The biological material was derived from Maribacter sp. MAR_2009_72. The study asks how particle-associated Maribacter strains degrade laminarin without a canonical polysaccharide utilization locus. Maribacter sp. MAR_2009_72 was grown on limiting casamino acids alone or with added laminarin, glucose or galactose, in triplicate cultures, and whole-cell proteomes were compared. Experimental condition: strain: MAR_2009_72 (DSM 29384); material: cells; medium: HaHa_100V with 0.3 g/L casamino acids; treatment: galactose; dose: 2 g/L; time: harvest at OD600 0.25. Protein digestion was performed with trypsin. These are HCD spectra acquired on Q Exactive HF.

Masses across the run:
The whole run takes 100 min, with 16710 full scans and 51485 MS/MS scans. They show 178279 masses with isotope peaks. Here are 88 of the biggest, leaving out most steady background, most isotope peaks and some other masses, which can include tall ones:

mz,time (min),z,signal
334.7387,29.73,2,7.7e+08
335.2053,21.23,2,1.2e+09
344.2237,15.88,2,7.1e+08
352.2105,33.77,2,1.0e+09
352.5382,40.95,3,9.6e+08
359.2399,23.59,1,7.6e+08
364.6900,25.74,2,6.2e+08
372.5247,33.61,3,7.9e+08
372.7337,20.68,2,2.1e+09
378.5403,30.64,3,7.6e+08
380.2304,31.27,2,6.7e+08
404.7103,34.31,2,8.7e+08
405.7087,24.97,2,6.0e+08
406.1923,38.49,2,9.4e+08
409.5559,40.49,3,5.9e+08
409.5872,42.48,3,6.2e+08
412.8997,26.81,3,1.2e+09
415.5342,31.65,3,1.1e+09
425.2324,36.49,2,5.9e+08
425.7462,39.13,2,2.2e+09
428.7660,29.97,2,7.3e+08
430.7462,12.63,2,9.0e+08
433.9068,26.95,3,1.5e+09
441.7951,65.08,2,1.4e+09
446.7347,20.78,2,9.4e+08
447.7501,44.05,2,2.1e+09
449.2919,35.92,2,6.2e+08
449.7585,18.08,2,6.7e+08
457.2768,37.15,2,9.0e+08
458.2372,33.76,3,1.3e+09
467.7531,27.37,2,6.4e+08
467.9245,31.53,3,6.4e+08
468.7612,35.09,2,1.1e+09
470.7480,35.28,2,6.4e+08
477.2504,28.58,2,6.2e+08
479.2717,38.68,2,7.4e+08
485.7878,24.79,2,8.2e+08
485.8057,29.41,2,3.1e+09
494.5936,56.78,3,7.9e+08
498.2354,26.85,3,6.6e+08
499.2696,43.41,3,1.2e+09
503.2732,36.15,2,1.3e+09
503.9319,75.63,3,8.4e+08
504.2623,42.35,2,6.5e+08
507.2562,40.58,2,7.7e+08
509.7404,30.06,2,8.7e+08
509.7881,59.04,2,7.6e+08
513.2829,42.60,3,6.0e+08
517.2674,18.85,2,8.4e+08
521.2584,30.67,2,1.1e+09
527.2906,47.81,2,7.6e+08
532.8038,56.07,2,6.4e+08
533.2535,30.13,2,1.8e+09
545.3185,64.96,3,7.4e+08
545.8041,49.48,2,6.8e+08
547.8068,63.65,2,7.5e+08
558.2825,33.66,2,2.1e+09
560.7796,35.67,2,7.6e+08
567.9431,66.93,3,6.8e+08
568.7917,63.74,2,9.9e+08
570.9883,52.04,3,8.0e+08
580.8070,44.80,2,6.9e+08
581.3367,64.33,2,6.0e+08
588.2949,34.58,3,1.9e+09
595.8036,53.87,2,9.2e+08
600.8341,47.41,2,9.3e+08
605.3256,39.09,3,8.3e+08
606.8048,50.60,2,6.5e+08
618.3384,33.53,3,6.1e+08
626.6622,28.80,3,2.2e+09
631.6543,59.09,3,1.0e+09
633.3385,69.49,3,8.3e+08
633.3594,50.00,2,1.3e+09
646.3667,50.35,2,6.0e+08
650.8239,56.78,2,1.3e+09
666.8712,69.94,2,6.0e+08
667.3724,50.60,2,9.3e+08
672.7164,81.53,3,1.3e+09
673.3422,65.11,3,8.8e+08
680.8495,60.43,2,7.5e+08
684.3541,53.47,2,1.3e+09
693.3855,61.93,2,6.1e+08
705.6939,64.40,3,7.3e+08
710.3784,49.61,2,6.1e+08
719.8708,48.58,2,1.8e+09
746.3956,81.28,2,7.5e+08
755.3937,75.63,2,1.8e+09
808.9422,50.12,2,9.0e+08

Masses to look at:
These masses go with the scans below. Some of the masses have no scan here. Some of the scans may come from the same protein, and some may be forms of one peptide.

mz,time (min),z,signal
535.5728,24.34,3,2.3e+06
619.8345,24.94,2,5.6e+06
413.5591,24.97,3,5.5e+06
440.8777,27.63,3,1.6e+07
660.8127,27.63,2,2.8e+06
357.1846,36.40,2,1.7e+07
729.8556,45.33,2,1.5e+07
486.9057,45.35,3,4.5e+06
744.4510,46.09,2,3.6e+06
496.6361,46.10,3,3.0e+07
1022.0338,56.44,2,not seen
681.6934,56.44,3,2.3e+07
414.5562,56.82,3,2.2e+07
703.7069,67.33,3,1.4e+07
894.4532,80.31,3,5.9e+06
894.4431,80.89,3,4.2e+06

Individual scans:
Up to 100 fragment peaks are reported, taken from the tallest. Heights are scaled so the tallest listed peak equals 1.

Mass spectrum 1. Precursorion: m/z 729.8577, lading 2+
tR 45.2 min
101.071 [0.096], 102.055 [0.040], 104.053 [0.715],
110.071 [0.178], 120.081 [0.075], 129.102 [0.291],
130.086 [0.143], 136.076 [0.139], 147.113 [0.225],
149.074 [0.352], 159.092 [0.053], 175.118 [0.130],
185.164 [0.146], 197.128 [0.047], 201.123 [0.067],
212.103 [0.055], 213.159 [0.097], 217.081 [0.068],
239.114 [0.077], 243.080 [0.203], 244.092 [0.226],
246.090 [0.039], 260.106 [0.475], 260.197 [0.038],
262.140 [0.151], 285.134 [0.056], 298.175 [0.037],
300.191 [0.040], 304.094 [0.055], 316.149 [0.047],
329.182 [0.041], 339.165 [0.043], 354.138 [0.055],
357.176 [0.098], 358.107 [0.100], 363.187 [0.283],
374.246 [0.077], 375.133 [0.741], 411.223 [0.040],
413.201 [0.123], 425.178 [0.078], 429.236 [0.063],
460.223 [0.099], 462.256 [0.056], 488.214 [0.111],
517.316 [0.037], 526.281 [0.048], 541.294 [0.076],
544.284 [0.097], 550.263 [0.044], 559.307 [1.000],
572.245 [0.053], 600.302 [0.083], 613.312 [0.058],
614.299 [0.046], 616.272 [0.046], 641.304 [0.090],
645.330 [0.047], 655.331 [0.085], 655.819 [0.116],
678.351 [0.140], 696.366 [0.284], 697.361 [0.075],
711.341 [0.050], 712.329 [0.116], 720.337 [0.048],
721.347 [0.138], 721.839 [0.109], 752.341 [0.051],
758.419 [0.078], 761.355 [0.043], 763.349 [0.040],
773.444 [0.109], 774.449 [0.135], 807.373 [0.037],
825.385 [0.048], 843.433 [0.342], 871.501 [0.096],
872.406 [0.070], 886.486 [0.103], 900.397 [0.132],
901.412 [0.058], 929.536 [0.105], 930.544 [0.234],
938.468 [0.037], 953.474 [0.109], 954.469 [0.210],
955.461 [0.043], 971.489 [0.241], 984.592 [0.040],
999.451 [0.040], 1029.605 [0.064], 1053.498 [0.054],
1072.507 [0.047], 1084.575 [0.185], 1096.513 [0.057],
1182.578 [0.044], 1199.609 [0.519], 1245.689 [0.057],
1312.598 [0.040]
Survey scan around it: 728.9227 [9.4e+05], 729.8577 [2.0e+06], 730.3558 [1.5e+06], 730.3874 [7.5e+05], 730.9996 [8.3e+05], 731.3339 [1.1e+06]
Fragment matches:
101.071  Imm-Q
104.053  Imm-M
110.071  Imm-H
120.081  Imm-F
129.102  y1-H2O
130.086  y1-NH3
147.113  y1
197.128  int. PV
201.123  int. VT
217.081  int. TD
243.080  b2-NH3
244.092  int. QD
260.106  b2
262.140  y2
285.134  int. FH
298.175  int. PVT
316.149  int. VTD
357.176  int. QDI
358.107  b3-NH3
363.187  y3
375.133  b3
413.201  int. PVTD
460.223  a4
462.256  y4
488.214  b4
541.294  y5-H2O
559.307  y5
600.302  y10++
616.272  b5
655.331  y11-H2O++
655.819  y11-NH3++
678.351  y6-H2O
696.366  y6
721.347  prec-NH3++
763.349  b6
843.433  y7
872.406  a7
900.397  b7
953.474  y8-H2O
954.469  y8-NH3
971.489  y8
1084.575  y9
1096.513  b9
1182.578  y10-NH3
1199.609  y10
1312.598  b11
Best hit: MQDIQFHPVTDK
Confidence in the match: confident, 99%

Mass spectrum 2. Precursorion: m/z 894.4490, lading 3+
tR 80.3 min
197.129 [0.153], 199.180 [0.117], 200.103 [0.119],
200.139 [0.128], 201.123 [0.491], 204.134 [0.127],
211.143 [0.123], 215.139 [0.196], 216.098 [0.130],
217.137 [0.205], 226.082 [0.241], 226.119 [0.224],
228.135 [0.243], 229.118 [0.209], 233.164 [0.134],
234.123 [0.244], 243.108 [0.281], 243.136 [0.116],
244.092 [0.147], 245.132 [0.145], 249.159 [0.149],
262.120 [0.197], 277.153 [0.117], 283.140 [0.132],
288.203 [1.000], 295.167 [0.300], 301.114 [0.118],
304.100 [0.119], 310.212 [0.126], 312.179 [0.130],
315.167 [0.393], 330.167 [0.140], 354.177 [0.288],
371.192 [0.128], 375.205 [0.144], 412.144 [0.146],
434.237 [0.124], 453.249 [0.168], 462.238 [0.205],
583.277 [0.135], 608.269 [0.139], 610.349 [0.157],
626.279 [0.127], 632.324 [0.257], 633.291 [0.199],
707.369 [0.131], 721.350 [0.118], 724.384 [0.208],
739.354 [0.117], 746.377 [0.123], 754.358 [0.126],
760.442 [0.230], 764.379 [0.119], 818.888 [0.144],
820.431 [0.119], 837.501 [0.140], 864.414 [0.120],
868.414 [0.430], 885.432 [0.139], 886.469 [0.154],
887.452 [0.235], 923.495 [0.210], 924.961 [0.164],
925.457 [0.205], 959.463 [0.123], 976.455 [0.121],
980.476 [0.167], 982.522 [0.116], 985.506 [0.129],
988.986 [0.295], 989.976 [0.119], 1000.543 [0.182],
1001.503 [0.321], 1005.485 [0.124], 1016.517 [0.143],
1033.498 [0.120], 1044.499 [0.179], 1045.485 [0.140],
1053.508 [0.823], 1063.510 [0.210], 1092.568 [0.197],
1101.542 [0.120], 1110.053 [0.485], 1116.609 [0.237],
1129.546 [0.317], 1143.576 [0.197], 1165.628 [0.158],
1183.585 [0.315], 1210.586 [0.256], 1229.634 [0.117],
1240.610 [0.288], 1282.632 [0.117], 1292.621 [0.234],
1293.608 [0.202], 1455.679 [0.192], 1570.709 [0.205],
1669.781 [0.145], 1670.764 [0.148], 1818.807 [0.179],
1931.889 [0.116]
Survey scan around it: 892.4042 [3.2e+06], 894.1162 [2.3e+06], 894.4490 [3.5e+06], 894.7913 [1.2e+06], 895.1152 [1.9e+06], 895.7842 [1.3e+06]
Fragment matches:
201.123  b2
243.108  int. ANG
288.203  y2
315.167  b3
371.192  int. IEQ
375.205  int. LNF
462.238  b4
632.324  y11++
754.358  y13++
818.888  y14++
868.414  y15++
924.961  y16++
925.457  y16++ 13C
980.476  y17-NH3++
988.986  y17++
1044.499  y18-H2O++
1053.508  y18++
1101.542  y19-NH3++
1110.053  y19++
1183.585  y20++
1240.610  y21++
Best hit: SLNFIEQIVEEDLANGYGREDLR isolated at M+1
Confidence in the match: confident, 99%

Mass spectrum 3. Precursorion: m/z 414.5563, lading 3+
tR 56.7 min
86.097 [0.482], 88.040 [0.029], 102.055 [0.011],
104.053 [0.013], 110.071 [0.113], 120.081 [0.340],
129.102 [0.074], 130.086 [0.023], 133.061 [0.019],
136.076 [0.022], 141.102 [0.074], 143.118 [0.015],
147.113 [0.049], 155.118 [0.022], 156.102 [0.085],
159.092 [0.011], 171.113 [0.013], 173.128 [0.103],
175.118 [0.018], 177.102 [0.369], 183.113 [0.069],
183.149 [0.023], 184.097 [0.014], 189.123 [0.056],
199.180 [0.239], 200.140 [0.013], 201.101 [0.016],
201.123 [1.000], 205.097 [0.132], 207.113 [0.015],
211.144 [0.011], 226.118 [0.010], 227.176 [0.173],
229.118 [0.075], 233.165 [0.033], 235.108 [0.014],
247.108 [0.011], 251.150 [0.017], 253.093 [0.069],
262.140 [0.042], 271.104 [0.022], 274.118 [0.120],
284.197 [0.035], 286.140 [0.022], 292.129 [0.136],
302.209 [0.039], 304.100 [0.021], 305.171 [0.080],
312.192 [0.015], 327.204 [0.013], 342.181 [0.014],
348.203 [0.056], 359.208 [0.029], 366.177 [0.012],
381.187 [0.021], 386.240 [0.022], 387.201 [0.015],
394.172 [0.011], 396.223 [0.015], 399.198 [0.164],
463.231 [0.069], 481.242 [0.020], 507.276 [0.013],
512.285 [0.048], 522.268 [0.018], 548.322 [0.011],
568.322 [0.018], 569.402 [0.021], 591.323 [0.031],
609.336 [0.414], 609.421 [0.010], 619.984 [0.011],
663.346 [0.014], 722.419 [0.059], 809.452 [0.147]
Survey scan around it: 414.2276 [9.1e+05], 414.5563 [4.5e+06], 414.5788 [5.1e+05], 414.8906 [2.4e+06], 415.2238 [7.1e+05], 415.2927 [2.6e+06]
Fragment matches:
86.097  Imm-L/I
88.040  a1
110.071  Imm-H
120.081  Imm-F
129.102  y1-H2O
130.086  y1-NH3
143.118  int. IG-CO
147.113  y1
171.113  int. IG
177.102  int. GF-CO
183.149  int. LP-CO
201.123  a2
205.097  int. GF
207.113  int. FS-CO
211.144  int. LP
229.118  b2
235.108  int. FS
251.150  int. LH
253.093  int. HD
262.140  y2
274.118  int. GFS-H2O
286.140  b3
292.129  int. GFS
305.171  y5++
348.203  int. PLH
366.177  int. LHD
381.187  y3-H2O
396.223  y7-H2O++
399.198  y3
463.231  int. PLHD
507.276  y9++
512.285  y4
591.323  y5-H2O
609.336  y5
722.419  y6
809.452  y7
Best hit: DIGFSLPLHDK
Confidence in the match: confident, 99%

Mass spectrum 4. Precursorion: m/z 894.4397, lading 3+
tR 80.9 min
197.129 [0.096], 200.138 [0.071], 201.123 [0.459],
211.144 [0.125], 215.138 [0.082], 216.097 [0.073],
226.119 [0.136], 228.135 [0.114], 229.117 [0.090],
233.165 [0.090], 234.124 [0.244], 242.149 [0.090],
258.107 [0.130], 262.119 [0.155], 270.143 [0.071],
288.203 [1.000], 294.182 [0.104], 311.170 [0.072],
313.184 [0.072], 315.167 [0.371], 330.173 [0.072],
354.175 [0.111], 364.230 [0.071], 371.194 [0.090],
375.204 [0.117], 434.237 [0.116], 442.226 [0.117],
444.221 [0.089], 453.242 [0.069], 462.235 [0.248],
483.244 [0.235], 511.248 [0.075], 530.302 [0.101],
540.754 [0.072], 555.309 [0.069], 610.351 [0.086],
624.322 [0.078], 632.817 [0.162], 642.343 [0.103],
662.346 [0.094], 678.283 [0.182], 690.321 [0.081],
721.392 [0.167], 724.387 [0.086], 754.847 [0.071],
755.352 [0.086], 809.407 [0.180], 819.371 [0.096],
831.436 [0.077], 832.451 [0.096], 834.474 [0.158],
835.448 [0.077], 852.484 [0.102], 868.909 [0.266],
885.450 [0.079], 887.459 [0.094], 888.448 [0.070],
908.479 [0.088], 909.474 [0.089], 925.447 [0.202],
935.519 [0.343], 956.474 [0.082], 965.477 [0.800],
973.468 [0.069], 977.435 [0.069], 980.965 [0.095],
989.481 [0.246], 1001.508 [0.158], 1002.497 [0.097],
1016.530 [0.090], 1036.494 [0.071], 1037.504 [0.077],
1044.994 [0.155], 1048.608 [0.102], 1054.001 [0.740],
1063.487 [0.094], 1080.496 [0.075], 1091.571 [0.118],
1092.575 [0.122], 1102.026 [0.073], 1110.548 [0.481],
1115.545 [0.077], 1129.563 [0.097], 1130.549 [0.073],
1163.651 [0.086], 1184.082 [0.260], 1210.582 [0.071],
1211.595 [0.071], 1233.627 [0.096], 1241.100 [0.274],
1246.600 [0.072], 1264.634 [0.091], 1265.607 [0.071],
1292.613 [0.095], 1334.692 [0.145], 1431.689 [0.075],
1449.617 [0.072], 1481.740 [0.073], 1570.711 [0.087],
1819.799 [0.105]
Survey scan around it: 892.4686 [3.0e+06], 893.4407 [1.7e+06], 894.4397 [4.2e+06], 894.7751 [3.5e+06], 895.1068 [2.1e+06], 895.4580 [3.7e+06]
Fragment matches:
200.138  int. LN-CO
201.123  b2
228.135  int. LN
229.117  int. VE
234.124  int. NF-CO
242.149  int. QI
258.107  int. EQ
262.119  int. NF
288.203  y2
315.167  b3
371.194  int. IEQ
375.204  int. LNF
434.237  a4
444.221  b4-H2O
462.235  b4
483.244  y8++
540.754  y9++
632.817  y11++
690.321  y12++
754.847  y13++
755.352  y13++ 13C
819.371  y14++
868.909  y15++
888.448  prec-H2O+++
925.447  y16++
965.477  y8
980.965  y17-NH3++
989.481  y17++
1044.994  y18-H2O++
1054.001  y18++
1063.487  y9-NH3
1080.496  y9
1102.026  y19-NH3++
1110.548  y19++
1184.082  y20++
1241.100  y21++
1246.600  y11-H2O
1264.634  y11
Best hit: SLNFIEQIVEEDLAN(+0.98)GYGREDLR
Confidence in the match: confident, 99%

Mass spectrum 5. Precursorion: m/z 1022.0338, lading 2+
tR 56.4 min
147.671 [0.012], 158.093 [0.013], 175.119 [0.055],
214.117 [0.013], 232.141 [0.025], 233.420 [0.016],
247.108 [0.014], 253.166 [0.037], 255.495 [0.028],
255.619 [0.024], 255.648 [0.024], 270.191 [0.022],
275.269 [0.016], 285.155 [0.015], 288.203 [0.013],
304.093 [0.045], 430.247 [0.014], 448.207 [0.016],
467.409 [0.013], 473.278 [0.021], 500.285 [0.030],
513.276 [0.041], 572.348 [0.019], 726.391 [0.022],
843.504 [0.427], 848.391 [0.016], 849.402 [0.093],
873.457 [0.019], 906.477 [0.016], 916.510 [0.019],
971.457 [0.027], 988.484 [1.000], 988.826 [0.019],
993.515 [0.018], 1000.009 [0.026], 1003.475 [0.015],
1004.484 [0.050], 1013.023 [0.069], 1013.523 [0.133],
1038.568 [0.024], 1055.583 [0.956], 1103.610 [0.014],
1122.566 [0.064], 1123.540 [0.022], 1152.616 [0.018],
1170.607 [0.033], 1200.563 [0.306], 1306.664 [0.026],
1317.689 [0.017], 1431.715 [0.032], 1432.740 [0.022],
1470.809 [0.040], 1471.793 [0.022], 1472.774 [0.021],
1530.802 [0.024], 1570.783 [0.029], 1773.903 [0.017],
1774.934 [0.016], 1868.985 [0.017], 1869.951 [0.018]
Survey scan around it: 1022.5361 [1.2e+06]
Fragment matches:
158.093  y1-NH3
175.119  y1
214.117  int. VN
232.141  y2
253.166  b2-NH3
270.191  b2
473.278  y4
513.276  b4
572.348  y5
726.391  b6
843.504  y8
873.457  b7
906.477  b16++
971.457  b8-NH3
988.484  b8
1013.023  prec-H2O++
1013.523  prec-NH3++
1038.568  y10-NH3
1055.583  y10
1152.616  y11-H2O
1170.607  y11
1200.563  b10
1317.689  y12
1431.715  y13
1530.802  y14
1570.783  b14
1773.903  y16
Best hit: IRNEVNFDPDGTLVQLGR
Confidence in the match: confident, 99%

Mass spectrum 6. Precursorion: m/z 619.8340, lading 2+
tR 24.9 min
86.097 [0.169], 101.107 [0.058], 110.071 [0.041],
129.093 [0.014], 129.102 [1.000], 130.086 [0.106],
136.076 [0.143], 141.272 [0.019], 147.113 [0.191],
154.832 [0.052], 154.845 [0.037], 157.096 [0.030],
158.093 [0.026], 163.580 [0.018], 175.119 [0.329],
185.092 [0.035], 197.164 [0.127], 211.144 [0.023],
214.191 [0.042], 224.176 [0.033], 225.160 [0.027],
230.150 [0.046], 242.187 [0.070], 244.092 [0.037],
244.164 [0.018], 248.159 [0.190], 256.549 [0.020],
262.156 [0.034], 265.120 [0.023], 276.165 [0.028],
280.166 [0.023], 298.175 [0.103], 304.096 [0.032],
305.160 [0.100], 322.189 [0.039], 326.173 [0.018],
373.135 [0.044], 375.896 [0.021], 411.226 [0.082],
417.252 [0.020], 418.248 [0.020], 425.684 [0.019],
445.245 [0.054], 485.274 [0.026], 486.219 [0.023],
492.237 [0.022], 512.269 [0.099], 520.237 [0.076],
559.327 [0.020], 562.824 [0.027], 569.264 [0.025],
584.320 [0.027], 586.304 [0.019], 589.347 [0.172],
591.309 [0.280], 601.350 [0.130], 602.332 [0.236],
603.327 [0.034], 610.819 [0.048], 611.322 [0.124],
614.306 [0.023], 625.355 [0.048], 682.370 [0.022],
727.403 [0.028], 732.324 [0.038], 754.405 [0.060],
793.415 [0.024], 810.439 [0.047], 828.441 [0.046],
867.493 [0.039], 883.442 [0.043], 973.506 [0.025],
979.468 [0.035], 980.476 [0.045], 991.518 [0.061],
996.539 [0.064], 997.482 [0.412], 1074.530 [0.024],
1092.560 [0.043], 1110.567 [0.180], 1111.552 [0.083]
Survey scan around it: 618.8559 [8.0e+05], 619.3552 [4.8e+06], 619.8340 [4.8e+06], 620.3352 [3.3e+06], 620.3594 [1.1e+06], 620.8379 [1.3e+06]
Fragment matches:
86.097  Imm-L/I
101.107  a1
129.102  y1-H2O
130.086  y1-NH3
136.076  Imm-Y
147.113  y1
214.191  a2
224.176  b2-H2O
225.160  b2-NH3
230.150  y2-H2O
242.187  b2
244.092  int. NE
248.159  y2
265.120  int. TY
373.135  int. NEE
411.226  y3
485.274  b4
486.219  int. INEE
512.269  y4
610.819  prec-H2O++
611.322  prec-NH3++
614.306  b5
625.355  y5
727.403  b6
754.405  y6
810.439  b7-H2O
828.441  b7
883.442  y7
973.506  b8-H2O
979.468  y8-H2O
980.476  y8-NH3
991.518  b8
997.482  y8
1074.530  b9-H2O
1092.560  b9
1110.567  y9
Best hit: KINEELTYTK
Confidence in the match: confident, 99%

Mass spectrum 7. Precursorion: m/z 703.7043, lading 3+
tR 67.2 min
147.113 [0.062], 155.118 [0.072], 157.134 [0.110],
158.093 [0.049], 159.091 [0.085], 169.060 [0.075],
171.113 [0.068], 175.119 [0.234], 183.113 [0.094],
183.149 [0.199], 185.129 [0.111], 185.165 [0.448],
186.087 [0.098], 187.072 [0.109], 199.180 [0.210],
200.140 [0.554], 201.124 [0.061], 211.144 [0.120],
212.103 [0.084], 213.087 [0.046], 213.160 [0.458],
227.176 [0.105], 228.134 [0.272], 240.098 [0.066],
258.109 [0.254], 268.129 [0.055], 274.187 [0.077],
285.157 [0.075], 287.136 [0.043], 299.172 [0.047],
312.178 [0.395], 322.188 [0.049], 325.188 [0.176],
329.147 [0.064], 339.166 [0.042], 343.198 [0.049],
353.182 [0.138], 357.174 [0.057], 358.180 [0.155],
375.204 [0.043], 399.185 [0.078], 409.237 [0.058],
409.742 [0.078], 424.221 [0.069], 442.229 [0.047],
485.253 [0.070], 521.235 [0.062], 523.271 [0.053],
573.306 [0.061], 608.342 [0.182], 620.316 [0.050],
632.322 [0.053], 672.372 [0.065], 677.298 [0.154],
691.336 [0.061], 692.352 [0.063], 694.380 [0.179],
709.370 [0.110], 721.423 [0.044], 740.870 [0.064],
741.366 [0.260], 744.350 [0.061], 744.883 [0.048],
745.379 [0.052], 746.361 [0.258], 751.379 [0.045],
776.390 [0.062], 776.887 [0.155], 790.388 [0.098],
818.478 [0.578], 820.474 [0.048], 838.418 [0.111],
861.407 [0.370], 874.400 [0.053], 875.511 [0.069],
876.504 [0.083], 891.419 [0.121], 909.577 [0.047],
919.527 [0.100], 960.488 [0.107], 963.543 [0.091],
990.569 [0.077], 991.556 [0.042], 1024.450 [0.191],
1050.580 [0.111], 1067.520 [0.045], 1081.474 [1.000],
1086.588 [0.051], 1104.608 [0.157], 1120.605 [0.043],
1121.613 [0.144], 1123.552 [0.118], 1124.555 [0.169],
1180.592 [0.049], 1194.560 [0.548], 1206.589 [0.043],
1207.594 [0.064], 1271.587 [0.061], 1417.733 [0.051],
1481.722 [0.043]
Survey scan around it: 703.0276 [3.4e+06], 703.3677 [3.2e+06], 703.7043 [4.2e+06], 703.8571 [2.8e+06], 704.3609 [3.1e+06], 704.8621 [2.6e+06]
Fragment matches:
158.093  y1-NH3
169.060  b2-H2O
175.119  y1
187.072  b2
240.098  b3-H2O
258.109  b3
312.178  y2
353.182  b4-H2O
358.180  int. PIM(+15.99)
424.221  b5-H2O
442.229  b5
608.342  b7-H2O
620.316  int. PIM(+15.99)YV
677.298  y5
740.870  y12++
741.366  y12++ 13C
776.390  y13++
776.887  y13++ 13C
790.388  y6
818.478  b9-H2O
919.527  b10-CH4SO
960.488  y8
1123.552  y9
1124.555  y9 13C
1206.589  y10-CH4SO
1207.594  y10-CH4SO 13C
Best hit: EGAIAIAPIM(+15.99)YVALSYDHR isolated at M+3
Confidence in the match: probable, 90%

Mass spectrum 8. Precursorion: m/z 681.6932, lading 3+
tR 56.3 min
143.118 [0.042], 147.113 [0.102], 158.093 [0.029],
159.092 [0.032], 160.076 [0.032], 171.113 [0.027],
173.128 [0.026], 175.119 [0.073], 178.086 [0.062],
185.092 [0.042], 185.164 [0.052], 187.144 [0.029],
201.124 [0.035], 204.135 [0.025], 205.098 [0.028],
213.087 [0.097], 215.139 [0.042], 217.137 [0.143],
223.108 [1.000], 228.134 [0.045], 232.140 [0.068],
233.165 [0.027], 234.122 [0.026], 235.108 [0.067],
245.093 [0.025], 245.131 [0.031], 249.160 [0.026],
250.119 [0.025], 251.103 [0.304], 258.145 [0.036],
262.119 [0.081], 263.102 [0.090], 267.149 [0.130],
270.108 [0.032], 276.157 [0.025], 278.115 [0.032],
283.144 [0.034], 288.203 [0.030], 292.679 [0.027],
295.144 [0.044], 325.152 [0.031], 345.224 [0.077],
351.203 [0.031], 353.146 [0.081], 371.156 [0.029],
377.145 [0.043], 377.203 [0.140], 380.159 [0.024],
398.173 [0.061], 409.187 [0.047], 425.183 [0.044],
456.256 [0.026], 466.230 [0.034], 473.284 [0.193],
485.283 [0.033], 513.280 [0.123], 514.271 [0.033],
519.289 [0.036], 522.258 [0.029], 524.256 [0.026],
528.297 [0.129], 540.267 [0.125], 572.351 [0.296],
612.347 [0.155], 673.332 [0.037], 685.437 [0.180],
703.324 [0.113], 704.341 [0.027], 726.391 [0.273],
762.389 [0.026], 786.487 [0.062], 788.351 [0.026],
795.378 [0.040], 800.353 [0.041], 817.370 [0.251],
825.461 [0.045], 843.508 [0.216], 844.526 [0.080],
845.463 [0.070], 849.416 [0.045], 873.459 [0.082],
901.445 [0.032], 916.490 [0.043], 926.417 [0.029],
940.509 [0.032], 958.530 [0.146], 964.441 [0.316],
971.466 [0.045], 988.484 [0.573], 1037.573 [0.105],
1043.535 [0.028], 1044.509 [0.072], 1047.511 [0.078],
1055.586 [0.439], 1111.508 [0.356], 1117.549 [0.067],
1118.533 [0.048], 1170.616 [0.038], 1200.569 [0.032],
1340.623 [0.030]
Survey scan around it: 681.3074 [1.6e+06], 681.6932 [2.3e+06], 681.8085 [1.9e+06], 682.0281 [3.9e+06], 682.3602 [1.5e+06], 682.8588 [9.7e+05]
The same neutral mass as scan 5, in a different charge state and at about the same time. Shared peaks include that scan's b10, y1, y2, y4, y5, y8, y10 and y11.
Fragment matches:
158.093  y1-NH3
175.119  y1
232.140  y2
270.108  int. PDG
345.224  y3
371.156  int. PDGT
377.145  int. NFD
456.256  y4-NH3
473.284  y4
485.283  a4
513.280  b4
519.289  y10-H2O++
528.297  y10++
572.351  y5
612.347  b5
685.437  y6
726.391  b6
786.487  y7
843.508  y8
845.463  a7
873.459  b7
958.530  y9
971.466  b8-NH3
988.484  b8
1037.573  y10-H2O
1055.586  y10
1170.616  y11
1200.569  b10
1340.623  b12-H2O
Best hit: IRNEVNFDPDGTLVQLGR
Confidence in the match: confident, 99%

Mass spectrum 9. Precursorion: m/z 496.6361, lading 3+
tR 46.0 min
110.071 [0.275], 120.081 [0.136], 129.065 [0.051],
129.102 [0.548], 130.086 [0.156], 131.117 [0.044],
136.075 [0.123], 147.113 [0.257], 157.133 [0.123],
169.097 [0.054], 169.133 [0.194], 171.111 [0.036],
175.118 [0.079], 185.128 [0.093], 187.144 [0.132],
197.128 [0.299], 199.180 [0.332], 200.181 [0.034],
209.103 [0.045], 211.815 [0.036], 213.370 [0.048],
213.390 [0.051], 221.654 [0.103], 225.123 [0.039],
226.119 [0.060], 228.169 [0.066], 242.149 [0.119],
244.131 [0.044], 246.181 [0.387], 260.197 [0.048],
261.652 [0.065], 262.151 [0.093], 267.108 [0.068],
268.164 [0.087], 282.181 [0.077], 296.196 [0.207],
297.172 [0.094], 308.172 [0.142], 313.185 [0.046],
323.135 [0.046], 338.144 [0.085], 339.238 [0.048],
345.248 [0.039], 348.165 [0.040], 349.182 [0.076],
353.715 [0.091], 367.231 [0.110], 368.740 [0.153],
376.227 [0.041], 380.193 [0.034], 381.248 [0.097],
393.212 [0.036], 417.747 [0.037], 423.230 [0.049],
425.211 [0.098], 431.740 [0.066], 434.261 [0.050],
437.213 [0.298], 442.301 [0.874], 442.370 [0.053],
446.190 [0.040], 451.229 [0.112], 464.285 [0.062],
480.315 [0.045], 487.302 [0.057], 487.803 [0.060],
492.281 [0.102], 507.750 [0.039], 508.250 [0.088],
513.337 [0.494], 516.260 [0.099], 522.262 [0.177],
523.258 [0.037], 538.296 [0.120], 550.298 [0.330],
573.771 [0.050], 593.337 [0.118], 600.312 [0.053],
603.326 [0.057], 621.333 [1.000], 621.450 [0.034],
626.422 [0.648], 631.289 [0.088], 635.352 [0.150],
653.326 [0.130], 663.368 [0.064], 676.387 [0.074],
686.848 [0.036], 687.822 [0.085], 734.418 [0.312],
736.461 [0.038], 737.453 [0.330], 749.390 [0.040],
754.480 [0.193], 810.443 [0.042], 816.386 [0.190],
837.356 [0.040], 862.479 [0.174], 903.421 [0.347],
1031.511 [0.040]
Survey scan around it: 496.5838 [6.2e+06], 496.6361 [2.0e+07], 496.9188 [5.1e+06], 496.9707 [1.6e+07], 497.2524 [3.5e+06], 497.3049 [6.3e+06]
Fragment matches:
110.071  Imm-H
129.102  y1-H2O
130.086  y1-NH3
147.113  y1
157.133  int. IA-CO
169.097  int. AP
169.133  int. PV-CO
171.111  b2
185.128  int. IA
197.128  int. PV
209.103  int. AH
221.654  y4++
228.169  y2-H2O
242.149  int. LQ
246.181  y2
267.108  int. HE
268.164  int. APV
282.181  int. LAP
296.196  int. PVV
308.172  b3
313.185  int. ALQ
338.144  int. AHE
345.248  y3
367.231  int. APVV
380.193  int. HEI
381.248  int. LAPV
423.230  b8-NH3++
431.740  b8++
437.213  b4
442.301  y4
451.229  int. AHEI
513.337  y5
550.298  b5
593.337  a6
603.326  b6-H2O
621.333  b6
626.422  y6
734.418  b7
737.453  y7-NH3
754.480  y7
862.479  b8
Best hit: VAHEIALQLAPVVK
Confidence in the match: confident, 99%

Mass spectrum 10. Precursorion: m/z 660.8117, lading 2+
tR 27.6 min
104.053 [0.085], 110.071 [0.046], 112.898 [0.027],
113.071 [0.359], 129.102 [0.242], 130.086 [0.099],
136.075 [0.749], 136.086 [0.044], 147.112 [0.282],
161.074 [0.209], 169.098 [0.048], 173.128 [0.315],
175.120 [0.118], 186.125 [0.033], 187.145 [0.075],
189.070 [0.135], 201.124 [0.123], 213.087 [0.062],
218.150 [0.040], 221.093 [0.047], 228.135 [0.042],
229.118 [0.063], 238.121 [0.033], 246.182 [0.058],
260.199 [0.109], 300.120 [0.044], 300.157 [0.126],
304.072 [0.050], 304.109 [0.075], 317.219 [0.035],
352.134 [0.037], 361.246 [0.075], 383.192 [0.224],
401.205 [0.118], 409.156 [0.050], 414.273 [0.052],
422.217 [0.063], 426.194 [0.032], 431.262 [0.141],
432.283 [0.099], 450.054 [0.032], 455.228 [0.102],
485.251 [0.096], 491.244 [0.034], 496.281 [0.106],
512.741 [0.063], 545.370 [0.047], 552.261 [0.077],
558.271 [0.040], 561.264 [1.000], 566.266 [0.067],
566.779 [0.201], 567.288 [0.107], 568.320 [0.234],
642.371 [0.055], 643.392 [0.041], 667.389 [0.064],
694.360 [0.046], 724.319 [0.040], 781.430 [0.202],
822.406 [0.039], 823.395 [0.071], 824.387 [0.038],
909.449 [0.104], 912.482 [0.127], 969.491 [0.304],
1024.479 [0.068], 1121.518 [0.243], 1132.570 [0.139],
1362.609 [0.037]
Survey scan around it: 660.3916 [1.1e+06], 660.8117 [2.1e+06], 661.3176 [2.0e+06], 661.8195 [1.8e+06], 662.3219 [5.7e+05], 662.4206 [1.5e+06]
Fragment matches:
104.053  Imm-M
110.071  Imm-H
129.102  y1-H2O
130.086  y1-NH3
136.075  Imm-Y
147.112  y1
161.074  a2
189.070  b2
246.182  y2
317.219  y3
352.134  b3
409.156  b4
422.217  int. VHNA
431.262  y4
485.251  y9++
558.271  y10-NH3++
566.779  y10++
568.320  y5
667.389  y6
781.430  y7
912.482  y8
969.491  y9
1132.570  y10
Best hit: GMYGMNVHNAVK
Confidence in the match: confident, 99%

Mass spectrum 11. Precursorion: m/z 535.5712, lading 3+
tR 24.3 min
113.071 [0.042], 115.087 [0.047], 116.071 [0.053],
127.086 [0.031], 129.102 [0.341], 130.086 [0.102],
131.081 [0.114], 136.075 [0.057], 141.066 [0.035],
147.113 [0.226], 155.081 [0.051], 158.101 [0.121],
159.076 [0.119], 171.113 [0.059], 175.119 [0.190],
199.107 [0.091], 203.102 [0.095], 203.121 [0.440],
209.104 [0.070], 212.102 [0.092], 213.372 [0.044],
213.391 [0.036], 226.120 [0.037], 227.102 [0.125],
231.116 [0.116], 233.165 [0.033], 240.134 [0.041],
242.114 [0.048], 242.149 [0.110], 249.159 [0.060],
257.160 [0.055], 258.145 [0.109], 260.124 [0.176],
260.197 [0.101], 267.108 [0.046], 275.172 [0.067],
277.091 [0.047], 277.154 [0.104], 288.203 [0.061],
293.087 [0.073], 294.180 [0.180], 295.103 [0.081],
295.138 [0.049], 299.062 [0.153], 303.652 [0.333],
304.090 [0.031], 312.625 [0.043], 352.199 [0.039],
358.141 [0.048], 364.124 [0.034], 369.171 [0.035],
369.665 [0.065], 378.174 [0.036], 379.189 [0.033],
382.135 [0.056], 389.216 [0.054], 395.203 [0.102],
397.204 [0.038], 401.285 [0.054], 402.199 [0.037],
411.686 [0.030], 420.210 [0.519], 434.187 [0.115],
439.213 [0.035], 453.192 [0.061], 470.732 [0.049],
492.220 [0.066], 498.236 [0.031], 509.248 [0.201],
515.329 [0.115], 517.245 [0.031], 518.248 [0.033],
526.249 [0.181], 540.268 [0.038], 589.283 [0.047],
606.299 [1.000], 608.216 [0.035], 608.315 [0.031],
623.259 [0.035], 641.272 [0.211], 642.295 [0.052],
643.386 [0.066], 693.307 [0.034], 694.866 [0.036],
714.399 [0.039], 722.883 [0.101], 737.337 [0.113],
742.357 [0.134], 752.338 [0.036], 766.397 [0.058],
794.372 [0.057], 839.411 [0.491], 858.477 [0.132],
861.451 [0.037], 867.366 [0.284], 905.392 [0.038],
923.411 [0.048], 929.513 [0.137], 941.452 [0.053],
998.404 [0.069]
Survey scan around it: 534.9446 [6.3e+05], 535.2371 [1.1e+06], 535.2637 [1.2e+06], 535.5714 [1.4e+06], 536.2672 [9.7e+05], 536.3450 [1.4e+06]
Fragment matches:
136.075  Imm-Y
175.119  y1
199.107  b3++
295.138  y5-NH3++
303.652  y5++
312.625  b5-NH3++
358.141  int. PEM
364.124  int. HED-H2O
369.171  y6++
369.665  b6++
378.174  y3-NH3
379.189  b3-H2O
382.135  int. HED
395.203  y3
397.204  b3
434.187  b7++
492.220  y4-NH3
509.248  y4
526.249  b4
606.299  y5
623.259  b5-H2O
641.272  b5
737.337  y6
867.366  b7
998.404  b8
Best hit: KMHEDPEMPNYGR isolated at M+1
Confidence in the match: confident, 99%

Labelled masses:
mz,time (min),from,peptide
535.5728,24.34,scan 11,KMHEDPEMPNYGR isolated at M+1
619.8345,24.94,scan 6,KINEELTYTK
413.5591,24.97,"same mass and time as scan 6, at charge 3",KINEELTYTK
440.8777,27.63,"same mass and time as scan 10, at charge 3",GMYGMNVHNAVK
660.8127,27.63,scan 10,GMYGMNVHNAVK
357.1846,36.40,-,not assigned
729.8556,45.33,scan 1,MQDIQFHPVTDK
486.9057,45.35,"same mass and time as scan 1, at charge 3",MQDIQFHPVTDK
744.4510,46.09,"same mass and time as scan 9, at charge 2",VAHEIALQLAPVVK
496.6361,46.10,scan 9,VAHEIALQLAPVVK
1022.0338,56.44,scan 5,IRNEVNFDPDGTLVQLGR
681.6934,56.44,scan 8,IRNEVNFDPDGTLVQLGR
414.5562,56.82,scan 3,DIGFSLPLHDK
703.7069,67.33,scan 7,EGAIAIAPIM(+15.99)YVALSYDHR isolated at M+3
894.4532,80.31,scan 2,SLNFIEQIVEEDLANGYGREDLR isolated at M+1
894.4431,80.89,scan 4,SLNFIEQIVEEDLAN(+0.98)GYGREDLR